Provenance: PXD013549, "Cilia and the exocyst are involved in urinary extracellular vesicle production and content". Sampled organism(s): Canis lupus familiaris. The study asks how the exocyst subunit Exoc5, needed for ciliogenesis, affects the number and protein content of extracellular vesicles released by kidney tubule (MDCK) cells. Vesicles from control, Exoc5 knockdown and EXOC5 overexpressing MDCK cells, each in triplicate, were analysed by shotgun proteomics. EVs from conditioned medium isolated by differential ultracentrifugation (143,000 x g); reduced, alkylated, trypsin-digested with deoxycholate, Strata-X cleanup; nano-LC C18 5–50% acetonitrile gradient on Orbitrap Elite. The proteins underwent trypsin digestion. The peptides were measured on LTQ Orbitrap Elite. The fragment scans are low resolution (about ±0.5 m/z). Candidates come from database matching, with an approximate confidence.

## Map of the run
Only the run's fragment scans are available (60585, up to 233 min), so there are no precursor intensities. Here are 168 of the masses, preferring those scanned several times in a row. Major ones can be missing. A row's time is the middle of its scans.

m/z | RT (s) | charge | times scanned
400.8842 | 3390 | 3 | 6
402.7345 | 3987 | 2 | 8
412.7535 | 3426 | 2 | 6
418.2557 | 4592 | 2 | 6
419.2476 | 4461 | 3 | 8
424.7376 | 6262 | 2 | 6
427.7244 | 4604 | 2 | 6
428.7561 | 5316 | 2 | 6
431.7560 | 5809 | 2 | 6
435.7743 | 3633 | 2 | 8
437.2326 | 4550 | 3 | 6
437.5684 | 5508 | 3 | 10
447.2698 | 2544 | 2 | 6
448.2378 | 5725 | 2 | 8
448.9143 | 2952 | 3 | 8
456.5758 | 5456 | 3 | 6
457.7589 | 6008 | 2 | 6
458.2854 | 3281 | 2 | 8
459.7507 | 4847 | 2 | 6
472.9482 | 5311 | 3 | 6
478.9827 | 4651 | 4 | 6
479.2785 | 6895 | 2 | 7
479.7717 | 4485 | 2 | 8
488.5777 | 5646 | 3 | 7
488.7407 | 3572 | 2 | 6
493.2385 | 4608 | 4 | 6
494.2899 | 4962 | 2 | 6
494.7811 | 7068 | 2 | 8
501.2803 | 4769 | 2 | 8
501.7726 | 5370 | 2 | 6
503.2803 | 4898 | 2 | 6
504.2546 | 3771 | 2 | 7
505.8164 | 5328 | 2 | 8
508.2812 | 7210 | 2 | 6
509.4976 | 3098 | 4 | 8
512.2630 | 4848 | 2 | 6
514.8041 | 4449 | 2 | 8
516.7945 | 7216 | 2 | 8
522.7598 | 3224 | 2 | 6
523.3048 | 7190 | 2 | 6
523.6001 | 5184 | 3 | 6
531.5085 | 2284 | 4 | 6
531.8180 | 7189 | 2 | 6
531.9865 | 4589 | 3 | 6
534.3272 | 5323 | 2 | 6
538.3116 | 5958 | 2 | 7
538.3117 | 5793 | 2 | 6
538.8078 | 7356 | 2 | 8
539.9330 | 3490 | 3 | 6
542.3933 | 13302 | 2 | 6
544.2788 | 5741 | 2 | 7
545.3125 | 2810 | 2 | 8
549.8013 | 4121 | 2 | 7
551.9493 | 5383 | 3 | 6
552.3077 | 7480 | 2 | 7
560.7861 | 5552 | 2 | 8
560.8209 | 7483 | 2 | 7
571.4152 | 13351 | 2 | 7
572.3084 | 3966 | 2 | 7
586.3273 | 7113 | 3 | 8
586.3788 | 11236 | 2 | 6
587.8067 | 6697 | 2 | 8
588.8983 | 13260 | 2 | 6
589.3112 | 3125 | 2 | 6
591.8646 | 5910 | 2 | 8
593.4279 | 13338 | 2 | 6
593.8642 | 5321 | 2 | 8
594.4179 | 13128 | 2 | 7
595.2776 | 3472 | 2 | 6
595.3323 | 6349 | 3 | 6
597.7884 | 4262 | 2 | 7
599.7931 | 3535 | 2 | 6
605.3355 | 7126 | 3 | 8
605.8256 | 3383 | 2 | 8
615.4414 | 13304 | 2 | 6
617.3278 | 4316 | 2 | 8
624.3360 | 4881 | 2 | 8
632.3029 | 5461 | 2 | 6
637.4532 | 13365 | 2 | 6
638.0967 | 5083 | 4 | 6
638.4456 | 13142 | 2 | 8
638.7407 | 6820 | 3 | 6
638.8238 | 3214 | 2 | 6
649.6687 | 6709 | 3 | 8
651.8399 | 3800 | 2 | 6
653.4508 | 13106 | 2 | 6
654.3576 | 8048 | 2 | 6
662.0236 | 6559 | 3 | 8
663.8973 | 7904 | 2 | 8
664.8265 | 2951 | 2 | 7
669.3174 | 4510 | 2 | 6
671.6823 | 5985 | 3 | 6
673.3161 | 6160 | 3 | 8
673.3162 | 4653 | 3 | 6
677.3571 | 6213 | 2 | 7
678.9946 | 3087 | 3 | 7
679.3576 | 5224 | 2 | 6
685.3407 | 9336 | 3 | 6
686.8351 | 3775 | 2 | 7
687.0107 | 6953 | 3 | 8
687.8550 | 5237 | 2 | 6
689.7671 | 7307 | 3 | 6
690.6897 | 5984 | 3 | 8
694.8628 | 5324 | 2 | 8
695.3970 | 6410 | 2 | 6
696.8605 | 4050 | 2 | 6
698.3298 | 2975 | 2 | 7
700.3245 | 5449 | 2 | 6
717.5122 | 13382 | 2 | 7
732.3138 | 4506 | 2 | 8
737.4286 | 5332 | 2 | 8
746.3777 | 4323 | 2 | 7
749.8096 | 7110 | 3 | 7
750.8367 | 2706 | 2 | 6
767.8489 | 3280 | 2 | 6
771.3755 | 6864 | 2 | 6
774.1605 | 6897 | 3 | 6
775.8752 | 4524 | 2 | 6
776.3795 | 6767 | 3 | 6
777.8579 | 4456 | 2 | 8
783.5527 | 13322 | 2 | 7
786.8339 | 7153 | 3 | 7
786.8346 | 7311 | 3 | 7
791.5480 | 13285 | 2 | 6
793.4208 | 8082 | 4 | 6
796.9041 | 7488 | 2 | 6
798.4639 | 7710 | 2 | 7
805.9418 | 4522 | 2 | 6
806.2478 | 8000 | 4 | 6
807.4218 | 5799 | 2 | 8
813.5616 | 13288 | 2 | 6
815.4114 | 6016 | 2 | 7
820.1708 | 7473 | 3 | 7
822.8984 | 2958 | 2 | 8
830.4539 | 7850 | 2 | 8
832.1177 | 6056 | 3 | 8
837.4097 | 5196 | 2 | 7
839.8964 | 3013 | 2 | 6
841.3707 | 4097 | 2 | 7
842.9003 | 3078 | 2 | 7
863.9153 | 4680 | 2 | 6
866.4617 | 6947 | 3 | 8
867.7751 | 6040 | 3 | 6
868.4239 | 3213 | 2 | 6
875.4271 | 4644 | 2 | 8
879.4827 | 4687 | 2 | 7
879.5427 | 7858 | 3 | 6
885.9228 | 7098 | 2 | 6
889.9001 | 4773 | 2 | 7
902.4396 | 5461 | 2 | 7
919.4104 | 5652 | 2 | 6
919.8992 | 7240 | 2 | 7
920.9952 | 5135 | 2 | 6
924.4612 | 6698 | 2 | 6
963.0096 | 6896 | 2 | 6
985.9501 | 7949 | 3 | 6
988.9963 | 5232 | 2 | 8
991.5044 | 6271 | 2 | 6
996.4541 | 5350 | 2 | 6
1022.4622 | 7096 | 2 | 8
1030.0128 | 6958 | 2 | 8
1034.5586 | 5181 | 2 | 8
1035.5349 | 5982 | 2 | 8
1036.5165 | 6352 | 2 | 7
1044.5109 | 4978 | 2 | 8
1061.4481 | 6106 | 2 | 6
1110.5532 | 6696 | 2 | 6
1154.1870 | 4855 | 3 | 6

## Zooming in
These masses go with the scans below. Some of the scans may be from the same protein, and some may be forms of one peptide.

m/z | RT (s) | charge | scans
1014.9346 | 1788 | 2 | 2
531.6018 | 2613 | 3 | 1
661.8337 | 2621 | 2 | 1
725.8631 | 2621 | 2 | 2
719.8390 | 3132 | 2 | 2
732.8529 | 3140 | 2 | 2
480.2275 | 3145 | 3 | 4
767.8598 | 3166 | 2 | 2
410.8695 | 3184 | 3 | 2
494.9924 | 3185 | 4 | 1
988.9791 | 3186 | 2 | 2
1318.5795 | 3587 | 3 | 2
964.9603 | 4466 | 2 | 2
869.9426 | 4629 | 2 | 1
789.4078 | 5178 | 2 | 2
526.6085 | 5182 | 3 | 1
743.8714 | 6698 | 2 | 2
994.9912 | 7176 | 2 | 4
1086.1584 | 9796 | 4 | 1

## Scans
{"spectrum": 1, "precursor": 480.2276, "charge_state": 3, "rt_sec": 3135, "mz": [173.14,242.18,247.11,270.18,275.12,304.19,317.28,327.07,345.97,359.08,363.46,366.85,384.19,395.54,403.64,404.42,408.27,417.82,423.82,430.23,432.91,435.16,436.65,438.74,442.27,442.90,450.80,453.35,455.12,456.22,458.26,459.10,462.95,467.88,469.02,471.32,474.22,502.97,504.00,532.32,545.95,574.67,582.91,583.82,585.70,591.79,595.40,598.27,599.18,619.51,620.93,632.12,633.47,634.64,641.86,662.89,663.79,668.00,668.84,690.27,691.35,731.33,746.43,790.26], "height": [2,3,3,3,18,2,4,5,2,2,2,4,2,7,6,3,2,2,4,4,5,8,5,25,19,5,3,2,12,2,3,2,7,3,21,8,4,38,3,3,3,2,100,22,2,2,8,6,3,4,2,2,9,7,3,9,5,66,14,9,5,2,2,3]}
Likeliest peptide: NC[Carbamidomethyl]C[Carbamidomethyl]GASRPFTIR (99%)
Peak labels: 275.12 (b2), 435.16 (b3), 438.74 (y7++), 442.27 (y11+++), 502.97 (y9++), 582.91 (y10++), 633.47 (y5), 662.89 (y11++)

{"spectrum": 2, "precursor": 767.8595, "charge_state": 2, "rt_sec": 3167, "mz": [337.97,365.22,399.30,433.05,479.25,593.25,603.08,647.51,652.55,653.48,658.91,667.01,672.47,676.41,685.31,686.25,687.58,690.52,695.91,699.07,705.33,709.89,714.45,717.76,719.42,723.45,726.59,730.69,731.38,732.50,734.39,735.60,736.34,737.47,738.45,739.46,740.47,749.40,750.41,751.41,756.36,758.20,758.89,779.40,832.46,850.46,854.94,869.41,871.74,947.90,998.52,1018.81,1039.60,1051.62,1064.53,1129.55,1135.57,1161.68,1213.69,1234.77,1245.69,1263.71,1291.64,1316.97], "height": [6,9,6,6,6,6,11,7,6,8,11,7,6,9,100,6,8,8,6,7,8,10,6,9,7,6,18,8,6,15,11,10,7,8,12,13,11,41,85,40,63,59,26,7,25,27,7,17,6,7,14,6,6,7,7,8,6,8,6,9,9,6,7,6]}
Likeliest peptide: TGYSQELAPSDNPR (99%)
Peak labels: 685.31 (y6), 686.25 (y6 M+1), 738.45 (y7-H2O), 756.36 (y7), 758.89 (p-H2O++), 779.40 (b7), 832.46 (b8-H2O), 850.46 (b8), 869.41 (y8), 998.52 (y9), 1213.69 (y11)

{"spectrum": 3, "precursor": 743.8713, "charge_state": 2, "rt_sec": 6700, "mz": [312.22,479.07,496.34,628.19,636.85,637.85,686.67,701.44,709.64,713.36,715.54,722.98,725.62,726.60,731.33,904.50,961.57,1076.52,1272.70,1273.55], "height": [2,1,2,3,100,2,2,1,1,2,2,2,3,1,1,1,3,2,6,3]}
Likeliest peptide: TIPVDGNFFGYTR (99%)
Peak labels: 312.22 (b3), 496.34 (y4), 636.85 (y11++), 961.57 (y8), 1076.52 (y9), 1272.70 (y11), 1273.55 (y11 M+1)

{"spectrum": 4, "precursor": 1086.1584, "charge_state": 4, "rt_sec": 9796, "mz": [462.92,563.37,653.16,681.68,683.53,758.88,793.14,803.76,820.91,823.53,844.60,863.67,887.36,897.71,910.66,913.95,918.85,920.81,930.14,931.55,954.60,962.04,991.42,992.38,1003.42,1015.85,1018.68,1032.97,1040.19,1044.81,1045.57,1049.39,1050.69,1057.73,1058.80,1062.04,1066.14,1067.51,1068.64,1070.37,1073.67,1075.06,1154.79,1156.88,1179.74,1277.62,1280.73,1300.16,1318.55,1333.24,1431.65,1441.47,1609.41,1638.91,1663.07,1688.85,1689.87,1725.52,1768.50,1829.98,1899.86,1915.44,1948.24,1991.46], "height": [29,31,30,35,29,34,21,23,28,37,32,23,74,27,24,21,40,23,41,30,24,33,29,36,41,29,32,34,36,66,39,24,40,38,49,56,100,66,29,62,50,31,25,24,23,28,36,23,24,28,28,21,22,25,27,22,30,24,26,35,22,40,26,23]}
Likeliest peptide: none found

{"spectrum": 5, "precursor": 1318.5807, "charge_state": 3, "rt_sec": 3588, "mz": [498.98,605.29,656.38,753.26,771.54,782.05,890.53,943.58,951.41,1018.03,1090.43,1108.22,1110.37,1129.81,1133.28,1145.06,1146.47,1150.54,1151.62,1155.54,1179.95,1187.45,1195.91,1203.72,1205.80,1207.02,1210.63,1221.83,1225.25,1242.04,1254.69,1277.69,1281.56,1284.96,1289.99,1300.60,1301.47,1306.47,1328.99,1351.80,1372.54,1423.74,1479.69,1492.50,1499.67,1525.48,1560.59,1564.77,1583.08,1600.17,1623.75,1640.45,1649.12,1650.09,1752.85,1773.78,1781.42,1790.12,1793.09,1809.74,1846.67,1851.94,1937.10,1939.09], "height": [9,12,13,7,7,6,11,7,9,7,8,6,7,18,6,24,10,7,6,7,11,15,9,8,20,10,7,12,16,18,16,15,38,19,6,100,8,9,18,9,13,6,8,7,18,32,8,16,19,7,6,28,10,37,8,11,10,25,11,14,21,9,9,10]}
Likeliest peptide: unidentified

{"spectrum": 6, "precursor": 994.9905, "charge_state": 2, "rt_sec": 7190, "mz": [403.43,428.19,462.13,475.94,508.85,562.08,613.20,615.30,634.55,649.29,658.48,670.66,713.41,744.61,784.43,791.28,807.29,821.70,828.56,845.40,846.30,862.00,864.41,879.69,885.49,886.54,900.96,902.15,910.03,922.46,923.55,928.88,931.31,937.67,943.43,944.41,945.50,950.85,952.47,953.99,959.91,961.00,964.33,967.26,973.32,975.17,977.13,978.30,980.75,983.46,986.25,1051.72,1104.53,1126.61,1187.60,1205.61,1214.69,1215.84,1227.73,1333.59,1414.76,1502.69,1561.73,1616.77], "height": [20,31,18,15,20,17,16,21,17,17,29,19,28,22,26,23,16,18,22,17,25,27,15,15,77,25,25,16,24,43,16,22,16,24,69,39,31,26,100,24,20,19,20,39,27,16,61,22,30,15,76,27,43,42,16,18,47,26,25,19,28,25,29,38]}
Likeliest peptide: [Carbamidomethyl]-AC[Carbamidomethyl]GDSTLTQITAGLDPVGR (65%) or AC[Carbamidomethyl]GD[Carbamidomethyl]STLTQITAGLDPVGR (10%)
Peak labels (first sequence): 428.19 (y4), 649.29 (b6), 713.41 (y7), 784.43 (y8), 845.40 (b8-H2O), 885.49 (y9), 886.54 (y9 M+1), 973.32 (b9-H2O), 986.25 (p-H2O++), 1104.53 (b10), 1126.61 (y11), 1187.60 (b11-H2O), 1205.61 (b11), 1227.73 (y12), 1333.59 (b13), 1561.73 (b15)

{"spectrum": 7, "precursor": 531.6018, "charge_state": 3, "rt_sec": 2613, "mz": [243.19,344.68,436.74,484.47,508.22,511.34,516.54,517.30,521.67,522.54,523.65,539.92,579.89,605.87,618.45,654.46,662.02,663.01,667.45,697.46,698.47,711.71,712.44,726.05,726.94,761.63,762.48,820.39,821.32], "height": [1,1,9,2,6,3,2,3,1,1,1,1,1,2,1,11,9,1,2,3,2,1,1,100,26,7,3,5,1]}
Likeliest peptide: AAGADEYAQQDVVKK (90%)
Peak labels: 484.47 (y13+++), 508.22 (y14+++), 662.02 (y11++), 697.46 (y12++), 726.05 (y13++), 761.63 (y14++)

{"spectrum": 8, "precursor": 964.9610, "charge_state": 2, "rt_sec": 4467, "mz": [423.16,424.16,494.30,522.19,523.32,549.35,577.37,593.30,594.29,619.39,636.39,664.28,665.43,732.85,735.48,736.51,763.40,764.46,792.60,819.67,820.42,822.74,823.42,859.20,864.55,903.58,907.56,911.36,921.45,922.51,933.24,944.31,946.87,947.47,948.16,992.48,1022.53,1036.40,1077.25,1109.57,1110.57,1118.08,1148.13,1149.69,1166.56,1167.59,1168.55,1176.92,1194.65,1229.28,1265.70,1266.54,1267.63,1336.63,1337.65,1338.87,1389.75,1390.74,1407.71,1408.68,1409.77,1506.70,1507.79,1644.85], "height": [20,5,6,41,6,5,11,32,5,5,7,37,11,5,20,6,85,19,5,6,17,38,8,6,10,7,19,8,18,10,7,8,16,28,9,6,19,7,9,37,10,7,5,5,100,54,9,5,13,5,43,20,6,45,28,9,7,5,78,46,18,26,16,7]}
Likeliest peptide: DAVHVAAVGSTGEASSWER (99%)
Peak labels: 423.16 (b4), 424.16 (b4 M+1), 494.30 (a5), 522.19 (b5), 523.32 (b5 M+1), 577.37 (y4), 593.30 (b6), 594.29 (b6 M+1), 636.39 (a7), 664.28 (y5 or b7), 735.48 (y6 or a8), 763.40 (b8), 764.46 (b8 M+1), 792.60 (a9), 820.42 (b9), 822.74 (y16++), 864.55 (y7), 903.58 (y8-H2O), 907.56 (b10), 921.45 (y8), 922.51 (y8 M+1), 1022.53 (y9), 1109.57 (y10), 1110.57 (y10 M+1), 1149.69 (y11-NH3), 1166.56 (y11), 1167.59 (y11 M+1), 1194.65 (b13), 1265.70 (y12), 1266.54 (y12 M+1), 1336.63 (y13), 1337.65 (y13 M+1), 1389.75 (y14-H2O), 1407.71 (y14), 1408.68 (y14 M+1), 1506.70 (y15), 1507.79 (y15 M+1)

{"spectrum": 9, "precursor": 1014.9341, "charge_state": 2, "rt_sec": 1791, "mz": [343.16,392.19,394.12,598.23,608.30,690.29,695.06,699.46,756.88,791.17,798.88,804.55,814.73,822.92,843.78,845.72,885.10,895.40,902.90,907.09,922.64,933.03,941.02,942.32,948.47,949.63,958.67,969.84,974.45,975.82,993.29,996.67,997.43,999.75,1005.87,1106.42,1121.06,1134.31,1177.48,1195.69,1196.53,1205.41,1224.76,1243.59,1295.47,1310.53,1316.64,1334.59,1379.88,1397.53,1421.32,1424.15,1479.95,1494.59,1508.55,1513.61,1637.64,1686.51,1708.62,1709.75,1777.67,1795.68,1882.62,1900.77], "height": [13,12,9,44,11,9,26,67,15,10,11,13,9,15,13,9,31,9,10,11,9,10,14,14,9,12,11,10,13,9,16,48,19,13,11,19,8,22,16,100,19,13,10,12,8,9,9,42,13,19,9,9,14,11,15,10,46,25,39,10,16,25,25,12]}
Likeliest peptide: [Acetyl]-AAASSSDSDSGRAESSEASSK (99%)
Peak labels: 343.16 (b4), 392.19 (y4), 598.23 (y12++), 608.30 (y6), 695.06 (y7), 699.46 (y14++), 756.88 (y15++), 843.78 (y17++), 895.40 (y9), 958.67 (y20++), 1005.87 (p-H2O++), 1106.42 (a12), 1134.31 (b12), 1177.48 (y12-H2O or a13), 1195.69 (y12), 1196.53 (y12 M+1), 1205.41 (b13), 1310.53 (y13), 1334.59 (b14), 1397.53 (y14), 1421.32 (b15), 1494.59 (y15-H2O), 1508.55 (b16), 1637.64 (b17), 1686.51 (y17), 1708.62 (b18), 1709.75 (b18 M+1), 1777.67 (b19-H2O), 1795.68 (b19), 1882.62 (b20)

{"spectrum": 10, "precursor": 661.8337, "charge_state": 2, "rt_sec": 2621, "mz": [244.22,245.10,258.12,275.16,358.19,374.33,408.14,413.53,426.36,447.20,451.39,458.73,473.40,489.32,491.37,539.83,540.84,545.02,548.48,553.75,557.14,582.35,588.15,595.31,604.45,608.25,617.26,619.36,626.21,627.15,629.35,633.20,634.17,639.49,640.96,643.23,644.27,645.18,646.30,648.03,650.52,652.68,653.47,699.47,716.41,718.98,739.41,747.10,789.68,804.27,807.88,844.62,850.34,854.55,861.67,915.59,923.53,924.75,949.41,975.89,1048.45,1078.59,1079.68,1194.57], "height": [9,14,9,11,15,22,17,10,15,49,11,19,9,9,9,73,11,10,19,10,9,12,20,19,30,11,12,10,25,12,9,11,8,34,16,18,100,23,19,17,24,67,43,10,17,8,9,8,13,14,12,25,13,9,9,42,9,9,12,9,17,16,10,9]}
Likeliest peptide: DEYAQQDVVKK (99%)
Peak labels: 245.10 (b2), 275.16 (y2), 374.33 (y3), 408.14 (b3), 473.40 (y4), 539.83 (y9++), 604.45 (y10++), 652.68 (p-H2O++), 716.41 (y6), 844.62 (y7), 850.34 (b7), 915.59 (y8), 949.41 (b8), 1048.45 (b9), 1078.59 (y9), 1079.68 (y9 M+1)

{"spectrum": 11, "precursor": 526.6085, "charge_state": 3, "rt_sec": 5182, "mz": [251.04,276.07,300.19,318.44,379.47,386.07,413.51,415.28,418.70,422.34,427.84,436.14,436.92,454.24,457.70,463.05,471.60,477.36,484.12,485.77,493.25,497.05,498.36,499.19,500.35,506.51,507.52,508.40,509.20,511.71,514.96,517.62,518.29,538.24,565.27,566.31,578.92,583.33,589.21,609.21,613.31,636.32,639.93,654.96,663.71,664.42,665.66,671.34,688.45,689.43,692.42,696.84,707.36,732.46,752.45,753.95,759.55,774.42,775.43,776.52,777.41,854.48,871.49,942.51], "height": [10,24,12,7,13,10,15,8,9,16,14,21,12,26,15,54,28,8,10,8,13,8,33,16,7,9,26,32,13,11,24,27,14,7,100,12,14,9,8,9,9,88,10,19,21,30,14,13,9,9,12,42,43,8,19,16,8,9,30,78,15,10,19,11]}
Likeliest peptide: ANNTHYGLAAGIFTK (99%)
Peak labels: 436.14 (b8++), 471.60 (b9++), 498.36 (b10-H2O++), 508.40 (y4), 538.24 (b5), 565.27 (y5), 566.31 (y5 M+1), 589.21 (y11++), 636.32 (y6), 639.93 (y12++), 696.84 (y13++), 707.36 (y7), 753.95 (y14++)

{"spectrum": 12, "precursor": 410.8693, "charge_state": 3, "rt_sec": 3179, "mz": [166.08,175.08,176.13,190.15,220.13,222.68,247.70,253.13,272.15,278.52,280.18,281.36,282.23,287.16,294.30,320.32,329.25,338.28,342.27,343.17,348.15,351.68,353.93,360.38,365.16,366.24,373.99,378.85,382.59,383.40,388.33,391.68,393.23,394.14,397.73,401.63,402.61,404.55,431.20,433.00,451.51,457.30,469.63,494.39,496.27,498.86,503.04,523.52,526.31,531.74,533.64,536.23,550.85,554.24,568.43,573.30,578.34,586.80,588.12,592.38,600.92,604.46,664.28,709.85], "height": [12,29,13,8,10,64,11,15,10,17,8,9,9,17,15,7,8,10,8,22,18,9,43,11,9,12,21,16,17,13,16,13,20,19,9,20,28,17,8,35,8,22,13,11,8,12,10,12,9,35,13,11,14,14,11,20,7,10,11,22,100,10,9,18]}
Likeliest peptide: EEEGRGGAGRGR (50%) or RC[Carbamidomethyl]GGRGEPGAGR picked at isotope +1 (15%) or EEERVGAMPGR (10%)
Peak labels (first sequence): 175.08 (y1), 287.16 (y6++), 388.33 (y3), 573.30 (y6)

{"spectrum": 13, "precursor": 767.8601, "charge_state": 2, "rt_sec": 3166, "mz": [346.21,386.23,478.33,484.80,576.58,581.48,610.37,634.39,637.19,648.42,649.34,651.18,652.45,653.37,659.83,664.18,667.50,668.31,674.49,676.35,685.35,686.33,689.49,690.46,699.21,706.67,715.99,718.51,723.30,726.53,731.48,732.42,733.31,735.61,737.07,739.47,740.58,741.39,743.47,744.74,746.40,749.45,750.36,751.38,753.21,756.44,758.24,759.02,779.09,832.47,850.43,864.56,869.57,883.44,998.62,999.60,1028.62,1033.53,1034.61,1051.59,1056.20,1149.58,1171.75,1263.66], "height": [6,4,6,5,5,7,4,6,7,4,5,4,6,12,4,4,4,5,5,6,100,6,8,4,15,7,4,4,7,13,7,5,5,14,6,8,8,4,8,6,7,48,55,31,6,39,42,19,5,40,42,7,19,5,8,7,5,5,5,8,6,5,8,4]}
The same precursor as scan 2 and at about the same time. Recurring here: that scan's b8, y6, y7, y8 and y9.
Likeliest peptide: TGYSQELAPSDNPR (99%)
Peak labels: 386.23 (y3), 648.42 (b6-H2O), 649.34 (b6-NH3), 668.31 (y6-NH3), 685.35 (y6), 686.33 (y6 M+1), 739.47 (y7-NH3), 756.44 (y7), 832.47 (b8-H2O), 850.43 (b8), 869.57 (y8), 998.62 (y9), 1034.61 (b10), 1149.58 (b11), 1263.66 (b12)

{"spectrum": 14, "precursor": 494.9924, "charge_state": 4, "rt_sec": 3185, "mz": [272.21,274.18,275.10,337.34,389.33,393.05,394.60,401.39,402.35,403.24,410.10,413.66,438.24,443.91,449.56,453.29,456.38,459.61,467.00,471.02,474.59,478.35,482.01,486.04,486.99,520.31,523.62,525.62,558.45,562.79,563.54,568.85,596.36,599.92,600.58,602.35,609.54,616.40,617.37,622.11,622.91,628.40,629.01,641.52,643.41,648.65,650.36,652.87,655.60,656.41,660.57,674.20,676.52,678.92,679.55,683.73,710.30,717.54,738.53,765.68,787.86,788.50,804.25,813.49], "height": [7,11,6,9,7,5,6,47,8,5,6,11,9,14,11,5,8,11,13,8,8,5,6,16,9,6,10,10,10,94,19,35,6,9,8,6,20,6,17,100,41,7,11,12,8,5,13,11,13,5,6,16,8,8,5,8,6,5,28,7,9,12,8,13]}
Likeliest peptide: IC[Carbamidomethyl]EVEEGDKEDIDKAVK (98%)
Peak labels: 274.18 (b2), 337.34 (y6++), 459.61 (y8++), 467.00 (b8++), 523.62 (y9++), 568.85 (y15+++), 609.54 (y11++), 622.11 (y16+++), 652.87 (b11++), 674.20 (y12++), 738.53 (y13++), 787.86 (y14++), 788.50 (y7)

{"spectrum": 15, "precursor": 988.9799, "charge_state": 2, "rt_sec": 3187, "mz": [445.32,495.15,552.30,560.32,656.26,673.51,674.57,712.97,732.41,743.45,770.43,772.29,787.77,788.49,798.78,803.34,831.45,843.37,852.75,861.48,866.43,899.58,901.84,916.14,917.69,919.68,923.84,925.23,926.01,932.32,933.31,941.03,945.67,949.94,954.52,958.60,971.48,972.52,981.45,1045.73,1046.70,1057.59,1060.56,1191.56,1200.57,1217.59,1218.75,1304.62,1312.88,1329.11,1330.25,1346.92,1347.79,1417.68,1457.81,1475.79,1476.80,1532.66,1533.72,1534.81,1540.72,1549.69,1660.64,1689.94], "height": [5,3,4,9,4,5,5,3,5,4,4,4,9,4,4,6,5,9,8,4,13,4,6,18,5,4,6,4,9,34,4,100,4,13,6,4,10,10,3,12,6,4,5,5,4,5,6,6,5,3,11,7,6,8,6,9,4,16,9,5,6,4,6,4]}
Likeliest peptide: IC[Carbamidomethyl]EVEEGDKEDIDKAVK (99%)
Peak labels: 445.32 (y4), 560.32 (y5), 673.51 (y6), 732.41 (a6), 770.43 (y7-H2O), 787.77 (y14++), 788.49 (y7), 843.37 (y15-H2O++), 852.75 (y15++), 866.43 (b15++), 899.58 (y8-H2O), 916.14 (b16++), 917.69 (y8), 932.32 (b8), 933.31 (b8 M+1), 1045.73 (y9), 1046.70 (y9 M+1), 1060.56 (b9), 1200.57 (y11-NH3), 1217.59 (y11), 1304.62 (b11), 1346.92 (y12), 1347.79 (y12 M+1), 1417.68 (b12), 1457.81 (y13-H2O), 1475.79 (y13), 1476.80 (y13 M+1), 1532.66 (b13), 1533.72 (b13 M+1), 1660.64 (b14)

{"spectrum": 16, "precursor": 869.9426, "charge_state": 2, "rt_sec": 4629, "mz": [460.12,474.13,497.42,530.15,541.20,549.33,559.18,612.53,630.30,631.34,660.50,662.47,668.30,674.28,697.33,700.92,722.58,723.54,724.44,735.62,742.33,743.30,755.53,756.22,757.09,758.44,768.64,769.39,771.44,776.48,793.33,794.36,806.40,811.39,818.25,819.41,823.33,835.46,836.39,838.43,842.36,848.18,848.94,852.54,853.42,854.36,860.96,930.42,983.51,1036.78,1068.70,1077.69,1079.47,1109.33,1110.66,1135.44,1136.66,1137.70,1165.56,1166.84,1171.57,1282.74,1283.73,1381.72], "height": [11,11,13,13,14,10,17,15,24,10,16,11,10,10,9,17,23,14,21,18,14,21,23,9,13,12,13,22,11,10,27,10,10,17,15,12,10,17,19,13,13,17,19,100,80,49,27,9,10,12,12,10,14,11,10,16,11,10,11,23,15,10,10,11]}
Likeliest peptide: KAQEFTLQYGVDRPS (99%)
Peak labels: 474.13 (y4), 630.30 (y6), 631.34 (y6 M+1), 793.33 (y7), 794.36 (y7 M+1), 818.25 (b7), 860.96 (p-H2O++), 1109.33 (b9), 1135.44 (y10), 1282.74 (y11)

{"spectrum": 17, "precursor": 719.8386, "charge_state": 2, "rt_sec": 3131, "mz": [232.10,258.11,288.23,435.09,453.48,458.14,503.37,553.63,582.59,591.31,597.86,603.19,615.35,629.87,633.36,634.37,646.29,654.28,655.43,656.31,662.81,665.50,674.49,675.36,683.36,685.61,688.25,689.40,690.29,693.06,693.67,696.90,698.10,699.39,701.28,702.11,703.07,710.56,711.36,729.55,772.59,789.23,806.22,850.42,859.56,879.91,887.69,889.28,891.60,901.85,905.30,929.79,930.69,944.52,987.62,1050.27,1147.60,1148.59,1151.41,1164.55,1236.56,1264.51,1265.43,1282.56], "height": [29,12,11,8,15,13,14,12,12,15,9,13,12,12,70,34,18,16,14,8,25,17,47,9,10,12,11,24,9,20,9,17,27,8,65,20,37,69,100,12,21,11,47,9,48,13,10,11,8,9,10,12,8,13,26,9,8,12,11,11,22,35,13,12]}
Same neutral mass as scan 1, at another charge and at about the same time. Shared peaks include scan 1's b3, y5 and y11++.
Likeliest peptide: NC[Carbamidomethyl]C[Carbamidomethyl]GASRPFTIR (99%)
Peak labels: 258.11 (b2-NH3), 288.23 (y2), 435.09 (b3), 615.35 (y5-H2O), 633.36 (y5), 634.37 (y5 M+1), 662.81 (y11++), 710.56 (p-H2O++), 789.23 (b7-NH3 or y6), 806.22 (b7), 1050.27 (b9), 1151.41 (b10), 1164.55 (y10), 1264.51 (b11), 1265.43 (b11 M+1)

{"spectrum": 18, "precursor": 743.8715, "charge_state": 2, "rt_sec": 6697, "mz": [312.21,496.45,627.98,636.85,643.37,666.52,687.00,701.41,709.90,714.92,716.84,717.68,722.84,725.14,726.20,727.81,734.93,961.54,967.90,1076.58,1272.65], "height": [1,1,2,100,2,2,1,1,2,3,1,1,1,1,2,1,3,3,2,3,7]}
The same precursor as scan 3 and at about the same time. Shared peaks include that scan's b3, y8, y9, y11 and y11++.
Likeliest peptide: TIPVDGNFFGYTR (99%)
Peak labels: 312.21 (b3), 627.98 (y11-H2O++), 636.85 (y11++), 643.37 (y5), 734.93 (p-H2O++), 961.54 (y8), 1076.58 (y9), 1272.65 (y11)

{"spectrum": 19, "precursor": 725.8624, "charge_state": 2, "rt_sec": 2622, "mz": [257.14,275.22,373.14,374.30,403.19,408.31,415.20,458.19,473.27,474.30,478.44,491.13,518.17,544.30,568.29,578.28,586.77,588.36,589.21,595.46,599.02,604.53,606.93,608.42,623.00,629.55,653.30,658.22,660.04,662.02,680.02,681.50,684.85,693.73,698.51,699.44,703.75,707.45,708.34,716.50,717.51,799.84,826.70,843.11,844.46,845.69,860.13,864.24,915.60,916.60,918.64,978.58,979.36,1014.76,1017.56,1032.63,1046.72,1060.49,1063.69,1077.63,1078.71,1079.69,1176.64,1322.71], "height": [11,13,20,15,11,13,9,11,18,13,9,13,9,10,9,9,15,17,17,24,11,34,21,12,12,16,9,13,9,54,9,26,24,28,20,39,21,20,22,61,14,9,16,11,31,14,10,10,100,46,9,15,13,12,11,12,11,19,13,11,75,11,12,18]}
Against scan 10, the neutral mass is about 128.06 Da heavier. Shared peaks include that scan's y2, y4, y6, y7, y8, y9 and y10++. Shifted by that mass: that scan's b2 to 373.14 (b4 here), b7 to 978.58 (b9 here), b8 to 1077.63 (b10 here), b9 to 1176.64 (b11 here).
Likeliest peptide: GADEYAQQDVVKK (99%)
Peak labels: 257.14 (y2-H2O), 275.22 (y2), 373.14 (b4), 473.27 (y4), 518.17 (b5-H2O), 588.36 (y5), 589.21 (b6-H2O), 604.53 (y10++), 662.02 (y11++), 699.44 (y6-NH3), 716.50 (y6), 717.51 (y6 M+1), 844.46 (y7), 915.60 (y8), 916.60 (y8 M+1), 978.58 (b9), 1060.49 (b10-NH3 or y9-H2O), 1077.63 (b10), 1078.71 (y9), 1079.69 (y9 M+1), 1176.64 (b11), 1322.71 (y11)

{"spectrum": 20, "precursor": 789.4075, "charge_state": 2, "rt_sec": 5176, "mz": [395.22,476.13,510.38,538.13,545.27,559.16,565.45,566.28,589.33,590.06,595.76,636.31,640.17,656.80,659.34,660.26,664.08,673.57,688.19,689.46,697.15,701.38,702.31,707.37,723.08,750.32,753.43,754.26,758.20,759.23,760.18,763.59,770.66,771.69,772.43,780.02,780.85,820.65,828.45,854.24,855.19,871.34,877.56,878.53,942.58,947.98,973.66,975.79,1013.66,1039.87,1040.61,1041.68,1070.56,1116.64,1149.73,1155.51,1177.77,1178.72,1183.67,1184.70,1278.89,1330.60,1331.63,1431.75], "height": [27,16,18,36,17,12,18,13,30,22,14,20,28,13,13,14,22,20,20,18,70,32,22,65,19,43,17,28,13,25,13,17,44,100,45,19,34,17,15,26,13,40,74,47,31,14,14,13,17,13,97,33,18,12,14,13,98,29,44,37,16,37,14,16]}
Same neutral mass as scan 11, in a different charge state and at about the same time. Recurring here: scan 11's b5, y5, y6, y7, y11++, y12++, y13++ and y14++.
Likeliest peptide: ANNTHYGLAAGIFTK (99%)
Peak labels: 395.22 (y3), 510.38 (a5), 538.13 (b5), 565.45 (y5), 589.33 (y11++), 636.31 (y6), 640.17 (y12++), 689.46 (y7-H2O), 697.15 (y13++), 701.38 (b6), 707.37 (y7), 754.26 (y14++), 758.20 (b7), 780.85 (p-H2O++), 820.65 (y8), 871.34 (b8), 877.56 (y9), 878.53 (y9 M+1), 942.58 (b9), 1013.66 (b10), 1040.61 (y10), 1041.68 (y10 M+1), 1070.56 (b11), 1177.77 (y11), 1178.72 (y11 M+1), 1183.67 (b12), 1184.70 (b12 M+1), 1278.89 (y12), 1330.60 (b13), 1331.63 (b13 M+1), 1431.75 (b14)

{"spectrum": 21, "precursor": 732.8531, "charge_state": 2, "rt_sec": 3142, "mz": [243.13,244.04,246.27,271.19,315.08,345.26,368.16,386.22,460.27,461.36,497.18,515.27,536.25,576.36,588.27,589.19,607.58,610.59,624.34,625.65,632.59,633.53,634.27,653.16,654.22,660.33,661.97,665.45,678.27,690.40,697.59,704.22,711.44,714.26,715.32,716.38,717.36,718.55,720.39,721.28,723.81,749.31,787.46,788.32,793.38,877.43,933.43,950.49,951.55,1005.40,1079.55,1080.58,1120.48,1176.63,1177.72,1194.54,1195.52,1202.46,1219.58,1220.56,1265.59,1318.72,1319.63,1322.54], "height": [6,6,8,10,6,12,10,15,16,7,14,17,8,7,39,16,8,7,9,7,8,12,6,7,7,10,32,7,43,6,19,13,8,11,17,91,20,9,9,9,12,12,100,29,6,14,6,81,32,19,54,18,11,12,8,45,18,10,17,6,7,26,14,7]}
Against scan 7, this peptide measures about 128.09 Da lighter. Moved by the same mass, divided by the ion's charge: scan 7's y12++ to 633.53 (y11++ here), y13++ to 661.97 (y12++ here), y14++ to 697.59 (y13++ here).
Likeliest peptide: AAGADEYAQQDVVK (99%)
Peak labels: 243.13 (a4), 246.27 (y2), 271.19 (b4), 345.26 (y3), 368.16 (b5-H2O), 386.22 (b5), 460.27 (y4), 461.36 (y4 M+1), 497.18 (b6-H2O), 515.27 (b6), 588.27 (y5), 589.19 (y5 M+1), 624.34 (y11-H2O++), 633.53 (y11++), 660.33 (b7-H2O), 661.97 (y12++), 678.27 (b7), 697.59 (y13++), 716.38 (y6), 717.36 (y6 M+1), 721.28 (a8), 723.81 (p-H2O++), 749.31 (b8), 787.46 (y7), 788.32 (y7 M+1), 877.43 (b9), 933.43 (y8-NH3), 950.49 (y8), 951.55 (y8 M+1), 1005.40 (b10), 1079.55 (y9), 1080.58 (y9 M+1), 1120.48 (b11), 1176.63 (y10-H2O), 1177.72 (y10-H2O M+1), 1194.54 (y10), 1195.52 (y10 M+1), 1202.46 (b12-NH3), 1219.58 (b12), 1220.56 (b12 M+1), 1265.59 (y11), 1318.72 (b13), 1319.63 (b13 M+1), 1322.54 (y12)

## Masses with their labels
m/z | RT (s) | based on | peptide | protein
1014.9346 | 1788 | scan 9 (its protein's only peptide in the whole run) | [Acetyl]-AAASSSDSDSGRAESSEASSK | BBS1 (rests on one peptide)
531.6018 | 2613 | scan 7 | AAGADEYAQQDVVKK | 2',3'-cyclic-nucleotide 3'-phosphodiesterase (A0A8C0P7S6)
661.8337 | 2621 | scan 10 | DEYAQQDVVKK | 2',3'-cyclic-nucleotide 3'-phosphodiesterase (A0A8C0P7S6)
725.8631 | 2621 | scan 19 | GADEYAQQDVVKK | 2',3'-cyclic-nucleotide 3'-phosphodiesterase (A0A8C0P7S6)
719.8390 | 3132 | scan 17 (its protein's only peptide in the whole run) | NC[Carbamidomethyl]C[Carbamidomethyl]GASRPFTIR | PLSCR1 (rests on one peptide)
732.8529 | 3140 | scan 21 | AAGADEYAQQDVVK | 2',3'-cyclic-nucleotide 3'-phosphodiesterase (A0A8C0P7S6)
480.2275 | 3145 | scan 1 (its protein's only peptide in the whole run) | NC[Carbamidomethyl]C[Carbamidomethyl]GASRPFTIR | PLSCR1 (rests on one peptide)
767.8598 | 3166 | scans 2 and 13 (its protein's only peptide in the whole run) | TGYSQELAPSDNPR | OSMR (rests on one peptide)
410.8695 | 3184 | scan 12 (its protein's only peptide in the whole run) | EEEGRGGAGRGR (uncertain) | XKR5, if the peptide is right (rests on one peptide)
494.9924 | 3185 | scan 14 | IC[Carbamidomethyl]EVEEGDKEDIDKAVK | ALDH1A1
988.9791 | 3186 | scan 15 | IC[Carbamidomethyl]EVEEGDKEDIDKAVK | ALDH1A1
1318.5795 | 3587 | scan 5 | no label | -
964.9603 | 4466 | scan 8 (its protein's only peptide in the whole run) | DAVHVAAVGSTGEASSWER | SMIM1 (rests on one peptide)
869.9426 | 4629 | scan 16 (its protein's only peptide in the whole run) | KAQEFTLQYGVDRPS | UBE2L6 (rests on one peptide)
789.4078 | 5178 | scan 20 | ANNTHYGLAAGIFTK | ALDH1A1
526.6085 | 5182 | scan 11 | ANNTHYGLAAGIFTK | ALDH1A1
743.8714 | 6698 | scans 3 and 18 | TIPVDGNFFGYTR | ALDH1A1
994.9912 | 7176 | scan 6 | [Carbamidomethyl]-AC[Carbamidomethyl]GDSTLTQITAGLDPVGR (uncertain) | GNB2, if the peptide is right
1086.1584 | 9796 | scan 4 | no label | -

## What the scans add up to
- Scans 3, 11, 14, 15, 18 and 20: 3 peptides of aldehyde dehydrogenase (NAD(+)) (ALDH1A1, A0A8C0RUB5). These scans cover residues 49-65, 144-156 and 421-435 of its 501 residues.
- Scans 7, 10, 19 and 21: 4 peptides of 2',3'-cyclic-nucleotide 3'-phosphodiesterase (A0A8C0P7S6). These scans cover residues 261-275 of its 453 residues.